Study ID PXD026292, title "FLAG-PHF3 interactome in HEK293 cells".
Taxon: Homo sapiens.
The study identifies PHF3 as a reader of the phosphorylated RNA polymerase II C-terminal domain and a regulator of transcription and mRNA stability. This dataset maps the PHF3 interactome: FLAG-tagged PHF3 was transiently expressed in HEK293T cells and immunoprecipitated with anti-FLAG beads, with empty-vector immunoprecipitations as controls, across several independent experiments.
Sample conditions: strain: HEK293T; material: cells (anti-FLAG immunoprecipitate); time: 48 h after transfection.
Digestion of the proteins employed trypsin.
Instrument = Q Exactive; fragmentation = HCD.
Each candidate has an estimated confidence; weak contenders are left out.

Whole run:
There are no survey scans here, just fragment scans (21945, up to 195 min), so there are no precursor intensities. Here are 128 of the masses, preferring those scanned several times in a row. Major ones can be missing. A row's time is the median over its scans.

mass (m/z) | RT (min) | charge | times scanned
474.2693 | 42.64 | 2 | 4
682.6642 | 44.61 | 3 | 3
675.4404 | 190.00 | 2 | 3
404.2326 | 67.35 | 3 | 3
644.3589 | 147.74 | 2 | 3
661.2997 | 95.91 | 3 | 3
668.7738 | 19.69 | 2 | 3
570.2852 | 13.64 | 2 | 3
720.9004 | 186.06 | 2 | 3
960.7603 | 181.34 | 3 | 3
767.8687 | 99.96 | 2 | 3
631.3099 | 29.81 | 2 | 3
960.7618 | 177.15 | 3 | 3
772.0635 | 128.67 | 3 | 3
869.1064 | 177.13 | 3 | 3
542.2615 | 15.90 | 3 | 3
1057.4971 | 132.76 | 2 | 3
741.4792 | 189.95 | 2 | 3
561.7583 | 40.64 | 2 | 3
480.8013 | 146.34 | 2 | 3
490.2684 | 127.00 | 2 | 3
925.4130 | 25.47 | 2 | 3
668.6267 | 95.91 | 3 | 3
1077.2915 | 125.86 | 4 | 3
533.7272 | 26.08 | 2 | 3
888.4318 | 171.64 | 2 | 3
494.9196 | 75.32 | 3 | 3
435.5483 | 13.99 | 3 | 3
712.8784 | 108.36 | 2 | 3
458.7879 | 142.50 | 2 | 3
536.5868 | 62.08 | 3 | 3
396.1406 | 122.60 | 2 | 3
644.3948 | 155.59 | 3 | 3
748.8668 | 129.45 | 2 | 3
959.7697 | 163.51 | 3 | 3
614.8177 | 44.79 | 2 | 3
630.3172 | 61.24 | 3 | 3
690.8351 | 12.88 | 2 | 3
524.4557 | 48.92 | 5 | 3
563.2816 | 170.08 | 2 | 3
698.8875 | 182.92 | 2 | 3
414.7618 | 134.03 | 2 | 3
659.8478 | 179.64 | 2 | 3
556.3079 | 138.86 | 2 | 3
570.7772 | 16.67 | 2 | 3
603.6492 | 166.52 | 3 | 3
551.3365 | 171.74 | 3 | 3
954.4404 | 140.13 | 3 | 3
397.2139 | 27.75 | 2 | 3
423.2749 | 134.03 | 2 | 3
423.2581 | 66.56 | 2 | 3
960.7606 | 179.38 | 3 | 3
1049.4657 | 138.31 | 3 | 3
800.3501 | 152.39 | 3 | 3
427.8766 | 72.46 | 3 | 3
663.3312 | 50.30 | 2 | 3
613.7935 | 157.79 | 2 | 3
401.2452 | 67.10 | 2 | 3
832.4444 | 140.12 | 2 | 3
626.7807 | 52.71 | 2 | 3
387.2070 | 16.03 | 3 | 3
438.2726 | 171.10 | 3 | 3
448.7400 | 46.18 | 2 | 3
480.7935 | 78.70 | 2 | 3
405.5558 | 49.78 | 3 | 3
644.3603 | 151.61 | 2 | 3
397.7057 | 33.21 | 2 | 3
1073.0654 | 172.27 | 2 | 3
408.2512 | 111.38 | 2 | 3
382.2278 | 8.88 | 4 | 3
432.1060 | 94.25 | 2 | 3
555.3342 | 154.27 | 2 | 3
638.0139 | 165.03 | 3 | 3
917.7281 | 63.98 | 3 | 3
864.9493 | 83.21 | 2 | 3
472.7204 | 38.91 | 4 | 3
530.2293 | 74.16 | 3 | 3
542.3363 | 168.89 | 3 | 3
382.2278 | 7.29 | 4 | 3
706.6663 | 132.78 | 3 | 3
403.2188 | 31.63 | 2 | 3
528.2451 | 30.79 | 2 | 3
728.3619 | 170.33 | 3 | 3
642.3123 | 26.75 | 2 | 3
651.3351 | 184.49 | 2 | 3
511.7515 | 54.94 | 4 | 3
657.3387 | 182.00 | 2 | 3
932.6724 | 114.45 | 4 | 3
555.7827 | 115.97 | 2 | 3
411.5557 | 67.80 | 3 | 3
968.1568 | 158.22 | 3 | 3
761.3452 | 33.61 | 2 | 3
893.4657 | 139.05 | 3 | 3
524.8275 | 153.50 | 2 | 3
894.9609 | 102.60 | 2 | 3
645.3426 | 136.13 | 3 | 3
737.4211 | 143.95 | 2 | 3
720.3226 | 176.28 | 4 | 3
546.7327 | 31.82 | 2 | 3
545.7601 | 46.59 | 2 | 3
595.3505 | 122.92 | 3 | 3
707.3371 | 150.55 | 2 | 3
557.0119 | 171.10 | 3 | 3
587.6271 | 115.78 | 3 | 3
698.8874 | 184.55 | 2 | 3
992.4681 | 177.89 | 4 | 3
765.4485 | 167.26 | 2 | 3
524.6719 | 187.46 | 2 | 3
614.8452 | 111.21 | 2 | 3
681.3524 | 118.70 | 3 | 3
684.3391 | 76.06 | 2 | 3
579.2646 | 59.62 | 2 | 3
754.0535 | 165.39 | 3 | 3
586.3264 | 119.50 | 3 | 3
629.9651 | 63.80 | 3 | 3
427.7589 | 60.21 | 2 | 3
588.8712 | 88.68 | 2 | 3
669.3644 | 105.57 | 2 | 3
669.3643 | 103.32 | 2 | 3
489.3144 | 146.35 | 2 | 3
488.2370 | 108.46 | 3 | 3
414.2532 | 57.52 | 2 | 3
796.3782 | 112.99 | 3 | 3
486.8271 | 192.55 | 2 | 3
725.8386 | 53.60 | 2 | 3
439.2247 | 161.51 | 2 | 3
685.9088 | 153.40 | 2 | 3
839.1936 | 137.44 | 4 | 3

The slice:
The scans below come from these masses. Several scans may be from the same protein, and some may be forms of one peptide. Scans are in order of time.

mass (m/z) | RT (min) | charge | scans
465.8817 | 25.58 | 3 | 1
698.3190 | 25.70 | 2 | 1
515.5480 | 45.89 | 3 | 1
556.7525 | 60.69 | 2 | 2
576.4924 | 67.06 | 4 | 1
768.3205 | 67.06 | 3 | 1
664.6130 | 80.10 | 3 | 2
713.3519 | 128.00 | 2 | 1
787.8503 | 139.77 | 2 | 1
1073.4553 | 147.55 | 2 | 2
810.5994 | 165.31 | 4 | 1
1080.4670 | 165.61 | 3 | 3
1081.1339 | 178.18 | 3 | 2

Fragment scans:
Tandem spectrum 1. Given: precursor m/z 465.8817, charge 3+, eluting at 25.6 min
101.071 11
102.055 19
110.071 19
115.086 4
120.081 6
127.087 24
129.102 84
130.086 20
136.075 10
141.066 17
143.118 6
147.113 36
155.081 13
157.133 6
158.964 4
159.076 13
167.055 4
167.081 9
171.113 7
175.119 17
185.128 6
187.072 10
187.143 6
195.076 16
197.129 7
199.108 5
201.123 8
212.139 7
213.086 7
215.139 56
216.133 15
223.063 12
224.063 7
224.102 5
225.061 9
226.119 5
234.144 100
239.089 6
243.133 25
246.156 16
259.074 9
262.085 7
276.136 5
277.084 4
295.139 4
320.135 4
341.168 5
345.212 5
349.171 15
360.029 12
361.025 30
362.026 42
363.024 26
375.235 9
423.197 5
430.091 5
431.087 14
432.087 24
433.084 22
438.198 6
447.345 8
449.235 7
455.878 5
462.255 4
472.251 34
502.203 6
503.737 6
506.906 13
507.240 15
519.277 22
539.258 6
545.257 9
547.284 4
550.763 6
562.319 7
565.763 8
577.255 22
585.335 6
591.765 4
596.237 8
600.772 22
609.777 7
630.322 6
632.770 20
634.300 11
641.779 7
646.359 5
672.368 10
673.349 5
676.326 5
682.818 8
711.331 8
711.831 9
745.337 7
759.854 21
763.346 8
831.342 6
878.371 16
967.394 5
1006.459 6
Sequence: LEM(ox)KDEDGLDSK 99%
Peaks accounted for: 147.11: y1, 234.14: y2, 349.17: y3, 462.26: y4, 519.28: y5, 634.30: y6, 763.35: y7, 878.37: y8, 1006.46: y9, 503.74: y9++, 577.26: y10++, 641.78: y11++, 243.13: b2, 129.10: y1-H2O, 130.09: y1-NH3, 216.13: y2-H2O, 745.34: y7-H2O, 545.26: y10-CH4SO++, 609.78: y11-CH4SO++, 632.77: y11-H2O++, 215.14: a2, 102.06: imm. E

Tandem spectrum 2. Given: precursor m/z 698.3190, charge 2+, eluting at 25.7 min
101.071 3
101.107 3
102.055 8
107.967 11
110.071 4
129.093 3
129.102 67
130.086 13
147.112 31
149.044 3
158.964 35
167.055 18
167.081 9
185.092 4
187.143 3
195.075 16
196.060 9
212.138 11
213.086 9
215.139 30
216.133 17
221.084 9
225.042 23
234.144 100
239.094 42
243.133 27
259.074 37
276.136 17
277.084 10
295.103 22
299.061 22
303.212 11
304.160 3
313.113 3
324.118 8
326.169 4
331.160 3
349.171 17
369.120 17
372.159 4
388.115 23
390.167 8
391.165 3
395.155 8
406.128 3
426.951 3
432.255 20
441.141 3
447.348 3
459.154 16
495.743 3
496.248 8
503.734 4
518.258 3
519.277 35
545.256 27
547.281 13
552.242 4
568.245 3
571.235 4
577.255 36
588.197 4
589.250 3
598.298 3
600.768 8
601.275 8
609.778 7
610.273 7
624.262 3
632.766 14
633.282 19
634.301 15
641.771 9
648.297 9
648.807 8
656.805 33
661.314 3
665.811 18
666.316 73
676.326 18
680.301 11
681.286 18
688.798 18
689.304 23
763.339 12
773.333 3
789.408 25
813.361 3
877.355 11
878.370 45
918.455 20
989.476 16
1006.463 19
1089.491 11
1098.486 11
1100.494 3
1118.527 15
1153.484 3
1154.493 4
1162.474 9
Same neutral mass as scan 1, in a different charge state and at about the same time. Recurring here: scan 1's y5, y6, y7, y8, y9, y9++, y10++ and y11++.
Sequence: LEM(ox)KDEDGLDSK 99%
Peaks accounted for: 147.11: y1, 234.14: y2, 349.17: y3, 519.28: y5, 634.30: y6, 763.34: y7, 878.37: y8, 1006.46: y9, 503.73: y9++, 1153.48: y10, 577.26: y10++, 641.77: y11++, 243.13: b2, 390.17: b3, 518.26: b4, 633.28: b5, 877.36: b7, 1162.47: b10, 129.10: y1-H2O, 130.09: y1-NH3, 216.13: y2-H2O, 331.16: y3-H2O, 545.26: y10-CH4SO++, 568.25: y10-H2O++, 609.78: y11-CH4SO++, 632.77: y11-H2O++, 326.17: b3-CH4SO, 372.16: b3-H2O, 813.36: b7-CH4SO, 1098.49: b10-CH4SO, 215.14: a2, 666.32: prec-CH4SO++, 689.30: prec-H2O++, 391.17: internal M(ox)KD, 101.11: imm. K, 102.06: imm. E, 1154.49: y10 isotope

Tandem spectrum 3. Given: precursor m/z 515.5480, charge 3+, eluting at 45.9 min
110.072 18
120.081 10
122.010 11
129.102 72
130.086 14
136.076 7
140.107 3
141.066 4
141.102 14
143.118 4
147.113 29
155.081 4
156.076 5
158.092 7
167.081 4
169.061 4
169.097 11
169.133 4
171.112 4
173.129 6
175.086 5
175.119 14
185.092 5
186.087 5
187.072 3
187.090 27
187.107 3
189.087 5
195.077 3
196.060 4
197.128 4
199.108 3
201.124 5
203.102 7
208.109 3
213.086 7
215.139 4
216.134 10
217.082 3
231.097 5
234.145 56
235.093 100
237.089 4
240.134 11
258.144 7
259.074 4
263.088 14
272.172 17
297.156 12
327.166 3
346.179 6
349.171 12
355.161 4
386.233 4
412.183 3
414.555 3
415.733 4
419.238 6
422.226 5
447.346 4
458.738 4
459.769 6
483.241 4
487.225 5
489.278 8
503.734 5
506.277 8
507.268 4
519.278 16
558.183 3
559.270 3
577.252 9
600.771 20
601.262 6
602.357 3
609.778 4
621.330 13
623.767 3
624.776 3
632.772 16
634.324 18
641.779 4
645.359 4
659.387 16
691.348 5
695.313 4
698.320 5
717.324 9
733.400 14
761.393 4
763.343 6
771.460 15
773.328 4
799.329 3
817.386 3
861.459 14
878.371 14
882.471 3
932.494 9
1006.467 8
Against scan 2, the neutral mass is about 149.00 Da heavier. Shared peaks include that scan's y3, y5, y7, y8, y9, y9++, y10++ and y11++.
Sequence: C(mmts)LEM(ox)KDEDGLDSK 99%
Peaks accounted for: 147.11: y1, 234.15: y2, 349.17: y3, 175.09: y3++, 519.28: y5, 763.34: y7, 878.37: y8, 1006.47: y9, 503.73: y9++, 577.25: y10++, 641.78: y11++, 698.32: y12++, 263.09: b2, 129.10: y1-H2O, 130.09: y1-NH3, 216.13: y2-H2O, 609.78: y11-CH4SO++, 632.77: y11-H2O++, 122.01: a1, 235.09: a2

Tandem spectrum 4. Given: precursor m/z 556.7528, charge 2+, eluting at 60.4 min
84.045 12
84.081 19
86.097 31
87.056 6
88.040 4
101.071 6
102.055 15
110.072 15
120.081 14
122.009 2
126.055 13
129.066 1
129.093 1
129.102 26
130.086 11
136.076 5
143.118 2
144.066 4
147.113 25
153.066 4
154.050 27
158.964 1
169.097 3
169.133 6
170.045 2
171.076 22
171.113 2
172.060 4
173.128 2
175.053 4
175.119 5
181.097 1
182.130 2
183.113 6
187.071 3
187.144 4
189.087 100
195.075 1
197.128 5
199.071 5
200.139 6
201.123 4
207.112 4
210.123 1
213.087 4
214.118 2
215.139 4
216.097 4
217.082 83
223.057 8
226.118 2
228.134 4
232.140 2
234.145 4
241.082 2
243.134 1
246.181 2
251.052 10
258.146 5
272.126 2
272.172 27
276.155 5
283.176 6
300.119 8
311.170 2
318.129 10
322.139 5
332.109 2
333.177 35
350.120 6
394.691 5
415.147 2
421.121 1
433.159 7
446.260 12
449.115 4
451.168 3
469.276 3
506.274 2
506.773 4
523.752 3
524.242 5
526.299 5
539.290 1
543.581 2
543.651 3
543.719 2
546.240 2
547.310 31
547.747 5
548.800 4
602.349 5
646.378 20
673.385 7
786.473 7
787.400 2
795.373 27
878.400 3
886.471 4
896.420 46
Sequence: SETC(mmts)VTIGEK 99%
Peaks accounted for: 147.11: y1, 276.16: y2, 333.18: y3, 446.26: y4, 547.31: y5, 646.38: y6, 795.37: y7, 896.42: y8, 217.08: b2, 318.13: b3, 129.10: y1-H2O, 130.09: y1-NH3, 258.15: y2-H2O, 199.07: b2-H2O, 300.12: b3-H2O, 449.12: b4-H2O, 189.09: a2, 547.75: prec-H2O++, 143.12: internal IG-CO, 171.11: internal IG, 173.13: internal VT-CO, 183.11: internal VT-H2O, 187.07: internal GE, 187.14: internal TI-CO, 197.13: internal TI-H2O, 201.12: internal VT, 215.14: internal TI, 223.06: internal TC(mmts)-CO, 251.05: internal TC(mmts), 332.11: internal TC(mmts)V-H2O, 350.12: internal TC(mmts)V, 451.17: internal TC(mmts)VT, 84.05: imm. E-H2O, 84.08: imm. K-NH3, 86.10: imm. L/I, 102.06: imm. E

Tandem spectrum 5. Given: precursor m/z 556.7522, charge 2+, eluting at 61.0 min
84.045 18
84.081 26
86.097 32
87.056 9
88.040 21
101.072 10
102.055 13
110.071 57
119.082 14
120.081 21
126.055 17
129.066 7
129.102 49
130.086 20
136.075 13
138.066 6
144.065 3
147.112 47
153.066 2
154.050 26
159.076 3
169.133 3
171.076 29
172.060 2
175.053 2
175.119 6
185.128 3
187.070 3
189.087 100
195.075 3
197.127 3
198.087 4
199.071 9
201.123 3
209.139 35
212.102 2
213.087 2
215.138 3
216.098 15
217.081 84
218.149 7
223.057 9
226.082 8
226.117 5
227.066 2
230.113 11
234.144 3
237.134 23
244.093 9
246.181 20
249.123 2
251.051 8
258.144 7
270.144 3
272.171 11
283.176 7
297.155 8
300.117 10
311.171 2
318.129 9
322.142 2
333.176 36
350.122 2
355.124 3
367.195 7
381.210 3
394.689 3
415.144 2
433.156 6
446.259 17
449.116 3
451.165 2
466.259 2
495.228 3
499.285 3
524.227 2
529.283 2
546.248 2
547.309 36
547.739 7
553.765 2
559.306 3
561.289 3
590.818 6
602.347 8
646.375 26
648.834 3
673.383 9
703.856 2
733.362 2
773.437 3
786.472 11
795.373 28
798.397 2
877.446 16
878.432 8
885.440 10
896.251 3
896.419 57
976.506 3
Same precursor as scan 4. Shared peaks include that scan's b3, y1, y3, y4, y5, y6, y7 and y8.
Sequence: SETC(mmts)VTIGEK 99%
Peaks accounted for: 147.11: y1, 333.18: y3, 446.26: y4, 547.31: y5, 646.38: y6, 795.37: y7, 896.42: y8, 217.08: b2, 318.13: b3, 129.10: y1-H2O, 130.09: y1-NH3, 258.14: y2-H2O, 199.07: b2-H2O, 300.12: b3-H2O, 449.12: b4-H2O, 189.09: a2, 159.08: internal GE-CO, 187.07: internal GE, 197.13: internal TI-H2O, 201.12: internal VT, 215.14: internal TI, 223.06: internal TC(mmts)-CO, 251.05: internal TC(mmts), 350.12: internal TC(mmts)V, 451.17: internal TC(mmts)VT, 84.05: imm. E-H2O, 84.08: imm. K-NH3, 86.10: imm. L/I, 102.06: imm. E

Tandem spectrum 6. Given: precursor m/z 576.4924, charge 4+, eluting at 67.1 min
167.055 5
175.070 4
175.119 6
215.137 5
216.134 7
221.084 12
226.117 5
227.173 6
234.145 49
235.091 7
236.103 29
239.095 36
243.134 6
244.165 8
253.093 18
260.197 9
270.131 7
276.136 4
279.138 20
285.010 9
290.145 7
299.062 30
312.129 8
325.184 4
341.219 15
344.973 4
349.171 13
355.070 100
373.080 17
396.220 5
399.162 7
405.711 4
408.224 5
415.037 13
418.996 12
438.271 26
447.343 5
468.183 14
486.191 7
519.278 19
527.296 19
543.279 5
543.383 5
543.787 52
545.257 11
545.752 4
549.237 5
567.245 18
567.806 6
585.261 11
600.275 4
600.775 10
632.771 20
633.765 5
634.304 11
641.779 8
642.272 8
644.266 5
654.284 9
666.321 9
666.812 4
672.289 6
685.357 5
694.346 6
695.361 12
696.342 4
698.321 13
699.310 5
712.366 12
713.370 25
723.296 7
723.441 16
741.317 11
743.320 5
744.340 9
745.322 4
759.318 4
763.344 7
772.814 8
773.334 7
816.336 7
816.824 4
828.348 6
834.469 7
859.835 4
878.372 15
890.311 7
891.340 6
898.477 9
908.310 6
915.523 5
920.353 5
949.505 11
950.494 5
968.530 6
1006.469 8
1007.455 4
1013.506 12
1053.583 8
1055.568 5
Compared with scan 3, the neutral mass is about 758.32 Da heavier. Recurring here: that scan's y2, y3, y5, y7, y8, y9, y11++ and y12++.
Sequence: SSHSSVSSC(mmts)LEM(ox)KDEDGLDSK 99%
Peaks accounted for: 234.15: y2, 349.17: y3, 519.28: y5, 634.30: y6, 763.34: y7, 878.37: y8, 1006.47: y9, 641.78: y11++, 698.32: y12++, 772.81: y13++, 816.34: y14++, 859.84: y15++, 175.07: b2, 312.13: b3, 399.16: b4, 486.19: b5, 585.26: b6, 672.29: b7, 759.32: b8, 908.31: b9, 216.13: y2-H2O, 745.32: y7-H2O, 632.77: y11-H2O++, 666.32: y12-CH4SO++, 468.18: b5-H2O, 567.25: b6-H2O, 654.28: b7-H2O, 741.32: b8-H2O, 890.31: b9-H2O

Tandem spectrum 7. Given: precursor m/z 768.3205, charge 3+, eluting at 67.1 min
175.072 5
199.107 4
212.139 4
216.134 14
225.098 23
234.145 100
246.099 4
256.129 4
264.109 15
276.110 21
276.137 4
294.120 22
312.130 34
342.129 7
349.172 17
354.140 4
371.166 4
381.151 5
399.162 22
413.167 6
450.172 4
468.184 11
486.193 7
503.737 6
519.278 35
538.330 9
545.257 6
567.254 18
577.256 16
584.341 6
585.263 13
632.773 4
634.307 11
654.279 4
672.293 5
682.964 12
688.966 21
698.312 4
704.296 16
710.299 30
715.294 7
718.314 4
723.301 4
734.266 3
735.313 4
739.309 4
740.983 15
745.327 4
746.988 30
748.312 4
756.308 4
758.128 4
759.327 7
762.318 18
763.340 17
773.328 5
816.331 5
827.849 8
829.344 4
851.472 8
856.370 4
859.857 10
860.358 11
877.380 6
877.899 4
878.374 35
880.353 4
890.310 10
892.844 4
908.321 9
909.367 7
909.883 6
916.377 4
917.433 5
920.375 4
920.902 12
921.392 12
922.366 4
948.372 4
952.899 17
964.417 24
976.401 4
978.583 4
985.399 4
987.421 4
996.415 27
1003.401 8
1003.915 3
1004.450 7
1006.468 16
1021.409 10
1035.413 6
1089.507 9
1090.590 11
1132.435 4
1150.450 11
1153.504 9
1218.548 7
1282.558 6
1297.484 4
Same neutral mass as scan 6, in a different charge state and at about the same time. Shared peaks include scan 6's y3, y5, y6, y7, y8, y9, y12++ and y14++.
Sequence: SSHSSVSSC(mmts)LEM(ox)KDEDGLDSK 99%
Peaks accounted for: 234.15: y2, 349.17: y3, 519.28: y5, 634.31: y6, 763.34: y7, 878.37: y8, 1006.47: y9, 503.74: y9++, 1153.50: y10, 577.26: y10++, 1282.56: y11, 698.31: y12++, 816.33: y14++, 859.86: y15++, 952.90: y17++, 996.42: y18++, 710.30: y19+++, 739.31: y20+++, 175.07: b2, 312.13: b3, 399.16: b4, 486.19: b5, 585.26: b6, 672.29: b7, 759.33: b8, 908.32: b9, 1021.41: b10, 1150.45: b11, 1297.48: b12, 892.84: b16++, 1035.41: b19++, 216.13: y2-H2O, 745.33: y7-H2O, 860.36: y8-H2O, 1089.51: y10-CH4SO, 545.26: y10-CH4SO++, 1218.55: y11-CH4SO, 632.77: y11-H2O++, 827.85: y15-CH4SO++, 920.90: y17-CH4SO++, 964.42: y18-CH4SO++, 987.42: y18-H2O++, 294.12: b3-H2O, 381.15: b4-H2O, 468.18: b5-H2O, 567.25: b6-H2O, 654.28: b7-H2O, 371.17: b8-H2O++, 890.31: b9-H2O, 1003.40: b10-H2O, 1132.44: b11-H2O, 704.30: b13-H2O++, 746.99: prec-CH4SO+++, 762.32: prec-H2O+++, 225.10: internal SH, 276.14: internal M(ox)K

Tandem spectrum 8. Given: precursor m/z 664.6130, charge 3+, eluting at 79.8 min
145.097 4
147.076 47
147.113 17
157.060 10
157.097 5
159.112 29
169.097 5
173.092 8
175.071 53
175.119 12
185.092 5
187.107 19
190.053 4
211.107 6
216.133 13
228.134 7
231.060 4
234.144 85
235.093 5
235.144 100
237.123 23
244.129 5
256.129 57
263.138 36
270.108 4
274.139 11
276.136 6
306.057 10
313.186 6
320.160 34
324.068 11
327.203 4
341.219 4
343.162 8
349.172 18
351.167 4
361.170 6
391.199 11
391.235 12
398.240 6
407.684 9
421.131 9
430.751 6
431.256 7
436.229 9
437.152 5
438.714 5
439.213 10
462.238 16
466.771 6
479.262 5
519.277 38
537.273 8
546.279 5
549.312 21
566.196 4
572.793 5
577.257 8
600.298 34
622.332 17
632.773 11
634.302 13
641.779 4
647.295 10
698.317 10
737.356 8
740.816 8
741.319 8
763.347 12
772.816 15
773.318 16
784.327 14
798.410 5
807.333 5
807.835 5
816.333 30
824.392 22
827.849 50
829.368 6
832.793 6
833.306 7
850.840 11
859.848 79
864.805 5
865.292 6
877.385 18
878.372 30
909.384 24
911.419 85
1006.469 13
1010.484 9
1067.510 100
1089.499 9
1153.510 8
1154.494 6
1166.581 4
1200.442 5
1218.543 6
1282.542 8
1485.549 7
Against scan 7, this peptide measures about 311.12 Da lighter. The peaks in common include scan 7's y8, y9, y10, y10++, y11, y12++, y14++ and y15++. Shifted by that mass: that scan's b6 to 274.14 (b3 here), b7 to 361.17 (b4 here).
Sequence: SSVSSC(mmts)LEM(ox)KDEDGLDSK 99%
Peaks accounted for: 147.11: y1, 234.14: y2, 349.17: y3, 519.28: y5, 634.30: y6, 763.35: y7, 878.37: y8, 1006.47: y9, 1153.51: y10, 577.26: y10++, 1282.54: y11, 641.78: y11++, 698.32: y12++, 772.82: y13++, 816.33: y14++, 859.85: y15++, 909.38: y16++, 175.07: b2, 274.14: b3, 361.17: b4, 216.13: y2-H2O, 1089.50: y10-CH4SO, 1218.54: y11-CH4SO, 632.77: y11-H2O++, 740.82: y13-CH4SO++, 807.33: y14-H2O++, 827.85: y15-CH4SO++, 850.84: y15-H2O++, 877.39: y16-CH4SO++, 157.06: b2-H2O, 256.13: b3-H2O, 343.16: b4-H2O, 147.08: a2, 306.06: internal SSC(mmts)-H2O, 324.07: internal SSC(mmts), 437.15: internal SSC(mmts)L, 741.32: y13-CH4SO++ isotope, 773.32: y13++ isotope, 807.84: y14-H2O++ isotope

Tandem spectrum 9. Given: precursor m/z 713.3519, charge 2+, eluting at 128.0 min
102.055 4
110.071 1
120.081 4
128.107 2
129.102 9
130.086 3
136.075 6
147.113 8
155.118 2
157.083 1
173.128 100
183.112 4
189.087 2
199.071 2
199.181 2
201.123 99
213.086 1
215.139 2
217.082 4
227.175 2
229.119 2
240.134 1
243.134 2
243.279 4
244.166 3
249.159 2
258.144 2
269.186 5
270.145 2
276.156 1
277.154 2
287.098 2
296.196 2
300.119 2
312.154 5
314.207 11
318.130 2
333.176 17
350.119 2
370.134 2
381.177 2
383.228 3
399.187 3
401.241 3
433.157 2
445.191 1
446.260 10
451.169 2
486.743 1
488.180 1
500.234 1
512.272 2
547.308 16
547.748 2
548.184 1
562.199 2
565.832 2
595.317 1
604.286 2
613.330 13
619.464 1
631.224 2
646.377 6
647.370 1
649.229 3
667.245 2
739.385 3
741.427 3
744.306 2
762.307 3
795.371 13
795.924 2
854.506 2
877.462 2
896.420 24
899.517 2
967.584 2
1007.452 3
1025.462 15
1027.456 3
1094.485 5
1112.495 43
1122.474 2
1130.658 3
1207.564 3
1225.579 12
Compared with scan 4, this peptide measures about 313.20 Da heavier. Recurring here: scan 4's y1, y2, y3, y4, y5, y6, y7 and y8.
Sequence: SLLSETC(mmts)VTIGEK 99%
Peaks accounted for: 147.11: y1, 276.16: y2, 333.18: y3, 446.26: y4, 547.31: y5, 646.38: y6, 795.37: y7, 896.42: y8, 1025.46: y9, 1112.50: y10, 1225.58: y11, 201.12: b2, 314.21: b3, 401.24: b4, 129.10: y1-H2O, 130.09: y1-NH3, 258.14: y2-H2O, 1007.45: y9-H2O, 1094.49: y10-H2O, 547.75: y10-H2O++, 1207.56: y11-H2O, 604.29: y11-H2O++, 183.11: b2-H2O, 296.20: b3-H2O, 383.23: b4-H2O, 512.27: b5-H2O, 173.13: a2, 189.09: internal SE-CO, 199.07: internal SE-H2O, 199.18: internal LL-CO, 215.14: internal TI, 217.08: internal SE, 227.18: internal LL, 300.12: internal SET-H2O, 318.13: internal SET, 350.12: internal TC(mmts)V, 451.17: internal TC(mmts)VT, 102.06: imm. E

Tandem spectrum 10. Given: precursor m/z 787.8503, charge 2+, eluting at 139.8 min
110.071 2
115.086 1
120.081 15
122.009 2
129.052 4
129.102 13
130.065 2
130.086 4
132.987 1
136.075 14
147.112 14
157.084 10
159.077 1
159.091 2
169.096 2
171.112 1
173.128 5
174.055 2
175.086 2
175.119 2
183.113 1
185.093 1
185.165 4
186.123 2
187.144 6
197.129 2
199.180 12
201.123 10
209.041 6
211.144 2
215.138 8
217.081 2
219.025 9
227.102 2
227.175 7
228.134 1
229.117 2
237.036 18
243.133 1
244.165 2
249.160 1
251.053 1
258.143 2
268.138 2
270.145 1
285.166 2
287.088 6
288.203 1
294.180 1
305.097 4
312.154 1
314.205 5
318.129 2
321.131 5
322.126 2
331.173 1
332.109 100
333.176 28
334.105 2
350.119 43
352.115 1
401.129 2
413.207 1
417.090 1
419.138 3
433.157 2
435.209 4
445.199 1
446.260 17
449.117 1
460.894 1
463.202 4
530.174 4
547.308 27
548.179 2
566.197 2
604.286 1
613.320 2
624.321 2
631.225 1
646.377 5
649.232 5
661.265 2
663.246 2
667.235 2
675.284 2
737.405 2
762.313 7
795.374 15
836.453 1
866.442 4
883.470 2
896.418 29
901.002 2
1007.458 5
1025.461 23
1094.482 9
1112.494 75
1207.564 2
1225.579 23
Compared with scan 9, this peptide measures about 149.00 Da heavier. Shared peaks include that scan's y4, y5, y6, y7, y8, y9, y10 and y11. Shifted by that mass: scan 9's b2 to 350.12 (b3 here), b3 to 463.20 (b4 here).
Sequence: C(mmts)SLLSETC(mmts)VTIGEK 99%
Peaks accounted for: 147.11: y1, 333.18: y3, 446.26: y4, 547.31: y5, 646.38: y6, 795.37: y7, 896.42: y8, 1025.46: y9, 1112.49: y10, 1225.58: y11, 237.04: b2, 350.12: b3, 463.20: b4, 129.10: y1-H2O, 130.09: y1-NH3, 258.14: y2-H2O, 1007.46: y9-H2O, 1094.48: y10-H2O, 1207.56: y11-H2O, 604.29: y11-H2O++, 219.03: b2-H2O, 332.11: b3-H2O, 661.27: b6-H2O, 762.31: b7-H2O, 122.01: a1, 209.04: a2, 322.13: a3, 435.21: a4, 171.11: internal IG, 173.13: internal SL-CO, 183.11: internal SL-H2O, 187.14: internal TI-CO, 197.13: internal TI-H2O, 199.18: internal LL-CO, 201.12: internal SL, 215.14: internal TI, 217.08: internal SE, 227.18: internal LL, 251.05: internal TC(mmts), 314.21: internal SLL, 318.13: internal SET

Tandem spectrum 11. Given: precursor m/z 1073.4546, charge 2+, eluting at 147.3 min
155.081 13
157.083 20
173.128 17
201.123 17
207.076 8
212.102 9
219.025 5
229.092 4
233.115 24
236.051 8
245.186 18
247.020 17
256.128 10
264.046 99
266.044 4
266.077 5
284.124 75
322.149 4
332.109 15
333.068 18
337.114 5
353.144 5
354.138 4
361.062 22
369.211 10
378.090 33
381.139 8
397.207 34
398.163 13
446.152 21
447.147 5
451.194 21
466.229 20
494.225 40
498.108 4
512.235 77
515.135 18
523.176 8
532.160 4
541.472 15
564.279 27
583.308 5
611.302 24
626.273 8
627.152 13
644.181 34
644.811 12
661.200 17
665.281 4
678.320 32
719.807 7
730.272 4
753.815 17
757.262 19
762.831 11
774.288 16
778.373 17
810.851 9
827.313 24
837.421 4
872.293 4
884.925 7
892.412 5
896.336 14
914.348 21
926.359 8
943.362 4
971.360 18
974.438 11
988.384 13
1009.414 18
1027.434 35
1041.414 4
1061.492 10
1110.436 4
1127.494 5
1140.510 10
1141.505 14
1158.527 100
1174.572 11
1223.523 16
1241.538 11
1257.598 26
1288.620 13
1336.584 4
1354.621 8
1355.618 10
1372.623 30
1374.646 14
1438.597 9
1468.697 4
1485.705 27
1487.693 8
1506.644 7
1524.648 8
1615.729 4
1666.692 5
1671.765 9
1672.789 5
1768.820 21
Sequence: C(mmts)NNPGEIDVPSHELNC(mmts)SLL 99%
Peaks accounted for: 245.19: y2, 974.44: y8, 1158.53: y10, 1257.60: y11, 1372.62: y12, 1485.71: y13, 1671.77: y15, 1768.82: y16, 884.93: y16++, 264.05: b2, 378.09: b3, 532.16: b5, 661.20: b6, 774.29: b7, 988.38: b9, 1140.51: y10-H2O, 1141.51: y10-NH3, 1354.62: y12-H2O, 1468.70: y13-NH3, 247.02: b2-NH3, 361.06: b3-NH3, 515.14: b5-NH3, 644.18: b6-NH3, 757.26: b7-NH3, 872.29: b8-NH3, 971.36: b9-NH3, 236.05: a2, 284.12: internal PGE, 322.15: internal PSH, 354.14: internal SHE, 397.21: internal PGEI, 398.16: internal NPGE, 451.19: internal PSHE, 512.24: internal PGEID, 564.28: internal PSHEL, 611.30: internal PGEIDV, 678.32: internal PSHELN, 1355.62: y12-H2O isotope

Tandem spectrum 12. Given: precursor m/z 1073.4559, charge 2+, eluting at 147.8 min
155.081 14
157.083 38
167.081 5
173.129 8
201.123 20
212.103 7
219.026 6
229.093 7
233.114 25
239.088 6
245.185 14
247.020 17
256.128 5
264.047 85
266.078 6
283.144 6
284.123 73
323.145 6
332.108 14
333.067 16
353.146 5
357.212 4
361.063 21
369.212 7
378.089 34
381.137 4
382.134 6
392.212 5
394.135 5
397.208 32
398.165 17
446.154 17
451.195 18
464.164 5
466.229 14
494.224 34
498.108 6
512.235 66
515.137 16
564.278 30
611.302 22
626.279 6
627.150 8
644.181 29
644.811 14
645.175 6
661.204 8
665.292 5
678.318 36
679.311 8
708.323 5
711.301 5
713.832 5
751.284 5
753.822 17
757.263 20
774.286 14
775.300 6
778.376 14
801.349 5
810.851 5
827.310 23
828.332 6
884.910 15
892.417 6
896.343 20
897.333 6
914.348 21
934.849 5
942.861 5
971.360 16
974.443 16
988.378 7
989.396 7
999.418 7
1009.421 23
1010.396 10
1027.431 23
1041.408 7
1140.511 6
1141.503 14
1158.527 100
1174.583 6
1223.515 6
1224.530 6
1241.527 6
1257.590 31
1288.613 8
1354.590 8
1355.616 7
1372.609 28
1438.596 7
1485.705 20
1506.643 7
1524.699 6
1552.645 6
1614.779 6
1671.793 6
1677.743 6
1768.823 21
Same precursor as scan 11. Recurring here: scan 11's y8, y10, y11, y12, y13, y15, y16 and y16++.
Sequence: C(mmts)NNPGEIDVPSHELNC(mmts)SLL 99%
Peaks accounted for: 245.19: y2, 974.44: y8, 1158.53: y10, 1257.59: y11, 1372.61: y12, 1485.71: y13, 1614.78: y14, 1671.79: y15, 1768.82: y16, 884.91: y16++, 264.05: b2, 378.09: b3, 661.20: b6, 774.29: b7, 988.38: b9, 1438.60: b13, 1140.51: y10-H2O, 1141.50: y10-NH3, 1354.59: y12-H2O, 1355.62: y12-NH3, 247.02: b2-NH3, 361.06: b3-NH3, 515.14: b5-NH3, 644.18: b6-NH3, 757.26: b7-NH3, 971.36: b9-NH3, 942.86: b17-NH3++, 284.12: internal PGE, 397.21: internal PGEI, 398.17: internal NPGE, 451.20: internal PSHE, 464.16: internal LNC(mmts)S, 512.24: internal PGEID, 564.28: internal PSHEL, 611.30: internal PGEIDV, 678.32: internal PSHELN

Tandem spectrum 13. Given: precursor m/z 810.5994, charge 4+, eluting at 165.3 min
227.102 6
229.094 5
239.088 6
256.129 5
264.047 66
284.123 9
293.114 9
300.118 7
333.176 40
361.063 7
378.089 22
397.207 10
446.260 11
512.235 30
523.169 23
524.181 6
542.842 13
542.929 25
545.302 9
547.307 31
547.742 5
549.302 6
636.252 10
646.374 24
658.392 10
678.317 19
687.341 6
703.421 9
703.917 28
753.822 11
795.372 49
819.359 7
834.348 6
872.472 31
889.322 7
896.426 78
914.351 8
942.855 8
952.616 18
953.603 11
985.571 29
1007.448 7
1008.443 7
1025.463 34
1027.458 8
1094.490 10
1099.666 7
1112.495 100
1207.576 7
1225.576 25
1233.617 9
Against scan 10, the neutral mass is about 1664.68 Da heavier. The peaks in common include that scan's y4, y5, y6, y7, y8, y9, y10 and y11.
Sequence: C(mmts)NNPGEIDVPSHELNC(mmts)SLLSETC(mmts)VTIGEK 90%
Peaks accounted for: 333.18: y3, 446.26: y4, 547.31: y5, 646.37: y6, 795.37: y7, 896.43: y8, 1025.46: y9, 1112.50: y10, 1225.58: y11, 264.05: b2, 378.09: b3, 889.32: b8, 1007.45: y9-H2O, 1008.44: y9-NH3, 1094.49: y10-H2O, 547.74: y10-H2O++, 1207.58: y11-H2O, 361.06: b3-NH3, 942.86: b17-NH3++, 229.09: internal NN, 284.12: internal PGE, 397.21: internal PGEI, 512.24: internal PGEID, 678.32: internal PSHELN

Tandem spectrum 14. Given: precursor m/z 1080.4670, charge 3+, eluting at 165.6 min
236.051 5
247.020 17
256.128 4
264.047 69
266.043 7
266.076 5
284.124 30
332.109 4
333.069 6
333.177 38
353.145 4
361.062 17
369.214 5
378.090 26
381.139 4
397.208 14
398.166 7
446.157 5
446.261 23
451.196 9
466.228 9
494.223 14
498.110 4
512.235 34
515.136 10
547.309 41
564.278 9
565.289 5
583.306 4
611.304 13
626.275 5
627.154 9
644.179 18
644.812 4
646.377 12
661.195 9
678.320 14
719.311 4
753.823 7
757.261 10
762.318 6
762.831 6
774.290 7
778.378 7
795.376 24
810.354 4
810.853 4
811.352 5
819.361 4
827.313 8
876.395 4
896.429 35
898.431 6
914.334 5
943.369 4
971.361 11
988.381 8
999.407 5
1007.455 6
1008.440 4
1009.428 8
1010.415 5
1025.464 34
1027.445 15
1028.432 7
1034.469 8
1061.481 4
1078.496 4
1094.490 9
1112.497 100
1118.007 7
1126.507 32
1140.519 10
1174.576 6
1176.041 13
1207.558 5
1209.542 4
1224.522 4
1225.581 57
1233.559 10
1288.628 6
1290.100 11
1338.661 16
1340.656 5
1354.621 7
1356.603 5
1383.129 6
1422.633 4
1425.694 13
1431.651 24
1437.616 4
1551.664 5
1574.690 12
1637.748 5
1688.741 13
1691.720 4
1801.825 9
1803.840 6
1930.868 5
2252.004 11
The same neutral mass as scan 13, in a different charge state and at about the same time. The peaks in common include scan 13's y4, y5, y6, y7, y8, y9, y10 and y11.
Sequence: C(mmts)NNPGEIDVPSHELNC(mmts)SLLSETC(mmts)VTIGEK 99%
Peaks accounted for: 333.18: y3, 446.26: y4, 547.31: y5, 646.38: y6, 795.38: y7, 896.43: y8, 1025.46: y9, 1112.50: y10, 1225.58: y11, 1338.66: y12, 1425.69: y13, 1574.69: y14, 1688.74: y15, 1801.83: y16, 1930.87: y17, 1034.47: y18++, 2252.00: y20, 1126.51: y20++, 1176.04: y21++, 1233.56: y22++, 1290.10: y23++, 1354.62: y24++, 1383.13: y25++, 1431.65: y26++, 264.05: b2, 378.09: b3, 774.29: b7, 988.38: b9, 1551.66: b14, 1007.46: y9-H2O, 1008.44: y9-NH3, 1094.49: y10-H2O, 1207.56: y11-H2O, 1118.01: y20-NH3++, 1422.63: y26-H2O++, 247.02: b2-NH3, 361.06: b3-NH3, 515.14: b5-NH3, 644.18: b6-NH3, 757.26: b7-NH3, 971.36: b9-NH3, 999.41: b18-NH3++, 236.05: a2, 284.12: internal PGE, 397.21: internal PGEI, 398.17: internal NPGE, 451.20: internal PSHE, 512.24: internal PGEID, 564.28: internal PSHEL, 611.30: internal PGEIDV, 678.32: internal PSHELN

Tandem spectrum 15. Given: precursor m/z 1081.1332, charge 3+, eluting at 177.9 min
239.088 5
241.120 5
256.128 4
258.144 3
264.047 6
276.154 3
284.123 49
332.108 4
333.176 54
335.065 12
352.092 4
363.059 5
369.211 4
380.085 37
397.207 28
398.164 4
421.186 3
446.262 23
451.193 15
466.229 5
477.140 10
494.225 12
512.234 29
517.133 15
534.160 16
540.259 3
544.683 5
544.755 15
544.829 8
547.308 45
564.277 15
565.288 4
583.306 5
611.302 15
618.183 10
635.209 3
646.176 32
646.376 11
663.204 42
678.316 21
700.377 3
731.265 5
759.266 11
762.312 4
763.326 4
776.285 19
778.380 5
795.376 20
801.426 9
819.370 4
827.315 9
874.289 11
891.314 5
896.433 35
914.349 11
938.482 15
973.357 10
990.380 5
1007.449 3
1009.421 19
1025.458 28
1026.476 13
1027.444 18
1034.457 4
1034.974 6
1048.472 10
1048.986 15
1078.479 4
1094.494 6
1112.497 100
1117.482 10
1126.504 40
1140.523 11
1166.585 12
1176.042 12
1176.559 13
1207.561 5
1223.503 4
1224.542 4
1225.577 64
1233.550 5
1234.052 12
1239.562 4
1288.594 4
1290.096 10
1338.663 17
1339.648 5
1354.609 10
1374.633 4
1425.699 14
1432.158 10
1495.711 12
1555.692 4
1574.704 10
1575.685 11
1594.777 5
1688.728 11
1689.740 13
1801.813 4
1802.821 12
Compared with scan 14, this peptide measures about 2.00 Da heavier. Recurring here: that scan's y15, y16, y18++, y20++, y21++, y22++, y23++ and y24++. Shifted by that mass: that scan's b3 to 380.09, b7 to 776.29, b9 to 990.38.
Sequence: C(triox)NNPGEIDVPSHELNC(mmts)SLLSETC(mmts)VTIGEK 85%
Peaks accounted for: 276.15: y2, 333.18: y3, 446.26: y4, 547.31: y5, 646.38: y6, 795.38: y7, 896.43: y8, 1025.46: y9, 1112.50: y10, 1225.58: y11, 1338.66: y12, 1425.70: y13, 1574.70: y14, 1688.73: y15, 1801.81: y16, 1034.46: y18++, 1126.50: y20++, 1176.04: y21++, 1233.55: y22++, 1290.10: y23++, 1354.61: y24++, 380.09: b3, 477.14: b4, 534.16: b5, 663.20: b6, 776.29: b7, 891.31: b8, 990.38: b9, 258.14: y2-H2O, 1007.45: y9-H2O, 1094.49: y10-H2O, 1207.56: y11-H2O, 1117.48: y20-H2O++, 1224.54: y22-H2O++, 1374.63: y25-NH3++, 363.06: b3-NH3, 517.13: b5-NH3, 646.18: b6-NH3, 759.27: b7-NH3, 874.29: b8-NH3, 973.36: b9-NH3, 352.09: a3, 635.21: a6, 264.05: internal NC(mmts), 284.12: internal PGE, 397.21: internal PGEI, 398.16: internal NPGE, 451.19: internal PSHE, 512.23: internal PGEID, 564.28: internal PSHEL, 611.30: internal PGEIDV, 678.32: internal PSHELN, 1234.05: y22++ isotope, 1689.74: y15 isotope

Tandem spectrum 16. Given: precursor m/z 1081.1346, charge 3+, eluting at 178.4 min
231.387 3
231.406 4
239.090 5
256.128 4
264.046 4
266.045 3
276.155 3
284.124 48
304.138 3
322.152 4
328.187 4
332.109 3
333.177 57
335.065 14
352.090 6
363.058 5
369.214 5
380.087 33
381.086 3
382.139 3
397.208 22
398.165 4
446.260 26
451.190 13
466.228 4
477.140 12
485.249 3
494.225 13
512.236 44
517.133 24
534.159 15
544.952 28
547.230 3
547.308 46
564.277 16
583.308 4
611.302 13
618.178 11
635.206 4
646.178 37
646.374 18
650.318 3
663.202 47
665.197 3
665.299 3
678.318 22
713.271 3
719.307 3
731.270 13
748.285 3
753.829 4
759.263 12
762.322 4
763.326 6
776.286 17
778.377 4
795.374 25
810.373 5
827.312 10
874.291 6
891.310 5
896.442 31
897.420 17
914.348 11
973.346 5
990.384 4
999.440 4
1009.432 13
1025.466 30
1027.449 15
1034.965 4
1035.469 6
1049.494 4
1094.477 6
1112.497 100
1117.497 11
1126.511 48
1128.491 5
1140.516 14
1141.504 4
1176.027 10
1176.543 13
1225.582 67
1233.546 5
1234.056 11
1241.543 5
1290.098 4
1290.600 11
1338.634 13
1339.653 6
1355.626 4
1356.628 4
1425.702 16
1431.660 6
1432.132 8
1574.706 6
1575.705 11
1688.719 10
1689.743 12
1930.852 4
Same precursor as scan 15. The peaks in common include scan 15's y11, y13, y14, y15, y20++, y21++, y22++ and y23++.
Sequence: C(triox)NNPGEIDVPSHELNC(mmts)SLLSETC(mmts)VTIGEK 85%
Peaks accounted for: 276.16: y2, 333.18: y3, 446.26: y4, 547.31: y5, 646.37: y6, 795.37: y7, 1025.47: y9, 1112.50: y10, 1225.58: y11, 1425.70: y13, 1574.71: y14, 1688.72: y15, 1930.85: y17, 1126.51: y20++, 1176.03: y21++, 1233.55: y22++, 1290.10: y23++, 1431.66: y26++, 266.05: b2, 380.09: b3, 477.14: b4, 534.16: b5, 663.20: b6, 776.29: b7, 891.31: b8, 990.38: b9, 1094.48: y10-H2O, 1117.50: y20-H2O++, 363.06: b3-NH3, 517.13: b5-NH3, 646.18: b6-NH3, 759.26: b7-NH3, 874.29: b8-NH3, 973.35: b9-NH3, 352.09: a3, 635.21: a6, 264.05: internal NC(mmts), 284.12: internal PGE, 304.14: internal PSH-H2O, 322.15: internal PSH, 328.19: internal IDV, 397.21: internal PGEI, 398.17: internal NPGE, 512.24: internal PGEID, 564.28: internal PSHEL, 611.30: internal PGEIDV, 678.32: internal PSHELN, 1234.06: y22++ isotope, 1290.60: y23++ isotope

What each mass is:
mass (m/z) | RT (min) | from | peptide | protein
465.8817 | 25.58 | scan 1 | LEM(ox)KDEDGLDSK | PHF3
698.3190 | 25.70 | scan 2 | LEM(ox)KDEDGLDSK | PHF3
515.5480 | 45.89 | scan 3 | C(mmts)LEM(ox)KDEDGLDSK | PHF3
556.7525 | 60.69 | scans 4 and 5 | SETC(mmts)VTIGEK | PHF3
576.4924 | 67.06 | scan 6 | SSHSSVSSC(mmts)LEM(ox)KDEDGLDSK | PHF3
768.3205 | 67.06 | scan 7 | SSHSSVSSC(mmts)LEM(ox)KDEDGLDSK | PHF3
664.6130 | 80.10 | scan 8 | SSVSSC(mmts)LEM(ox)KDEDGLDSK | PHF3
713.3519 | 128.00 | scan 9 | SLLSETC(mmts)VTIGEK | PHF3
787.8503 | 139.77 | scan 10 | C(mmts)SLLSETC(mmts)VTIGEK | PHF3
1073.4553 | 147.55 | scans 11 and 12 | C(mmts)NNPGEIDVPSHELNC(mmts)SLL | PHF3
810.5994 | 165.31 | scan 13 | C(mmts)NNPGEIDVPSHELNC(mmts)SLLSETC(mmts)VTIGEK | PHF3
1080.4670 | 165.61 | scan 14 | C(mmts)NNPGEIDVPSHELNC(mmts)SLLSETC(mmts)VTIGEK | PHF3
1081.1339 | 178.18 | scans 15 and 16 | C(triox)NNPGEIDVPSHELNC(mmts)SLLSETC(mmts)VTIGEK | PHF3

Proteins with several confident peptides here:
- Scans 1, 2, 3, 4, 5, 6, 7, 8, 9, 10, 11, 12, 13, 14, 15 and 16: 9 peptides of PHD finger protein 3 (PHF3, Q92576). These scans cover residues 217-237 and 240-268 of its 2039 residues.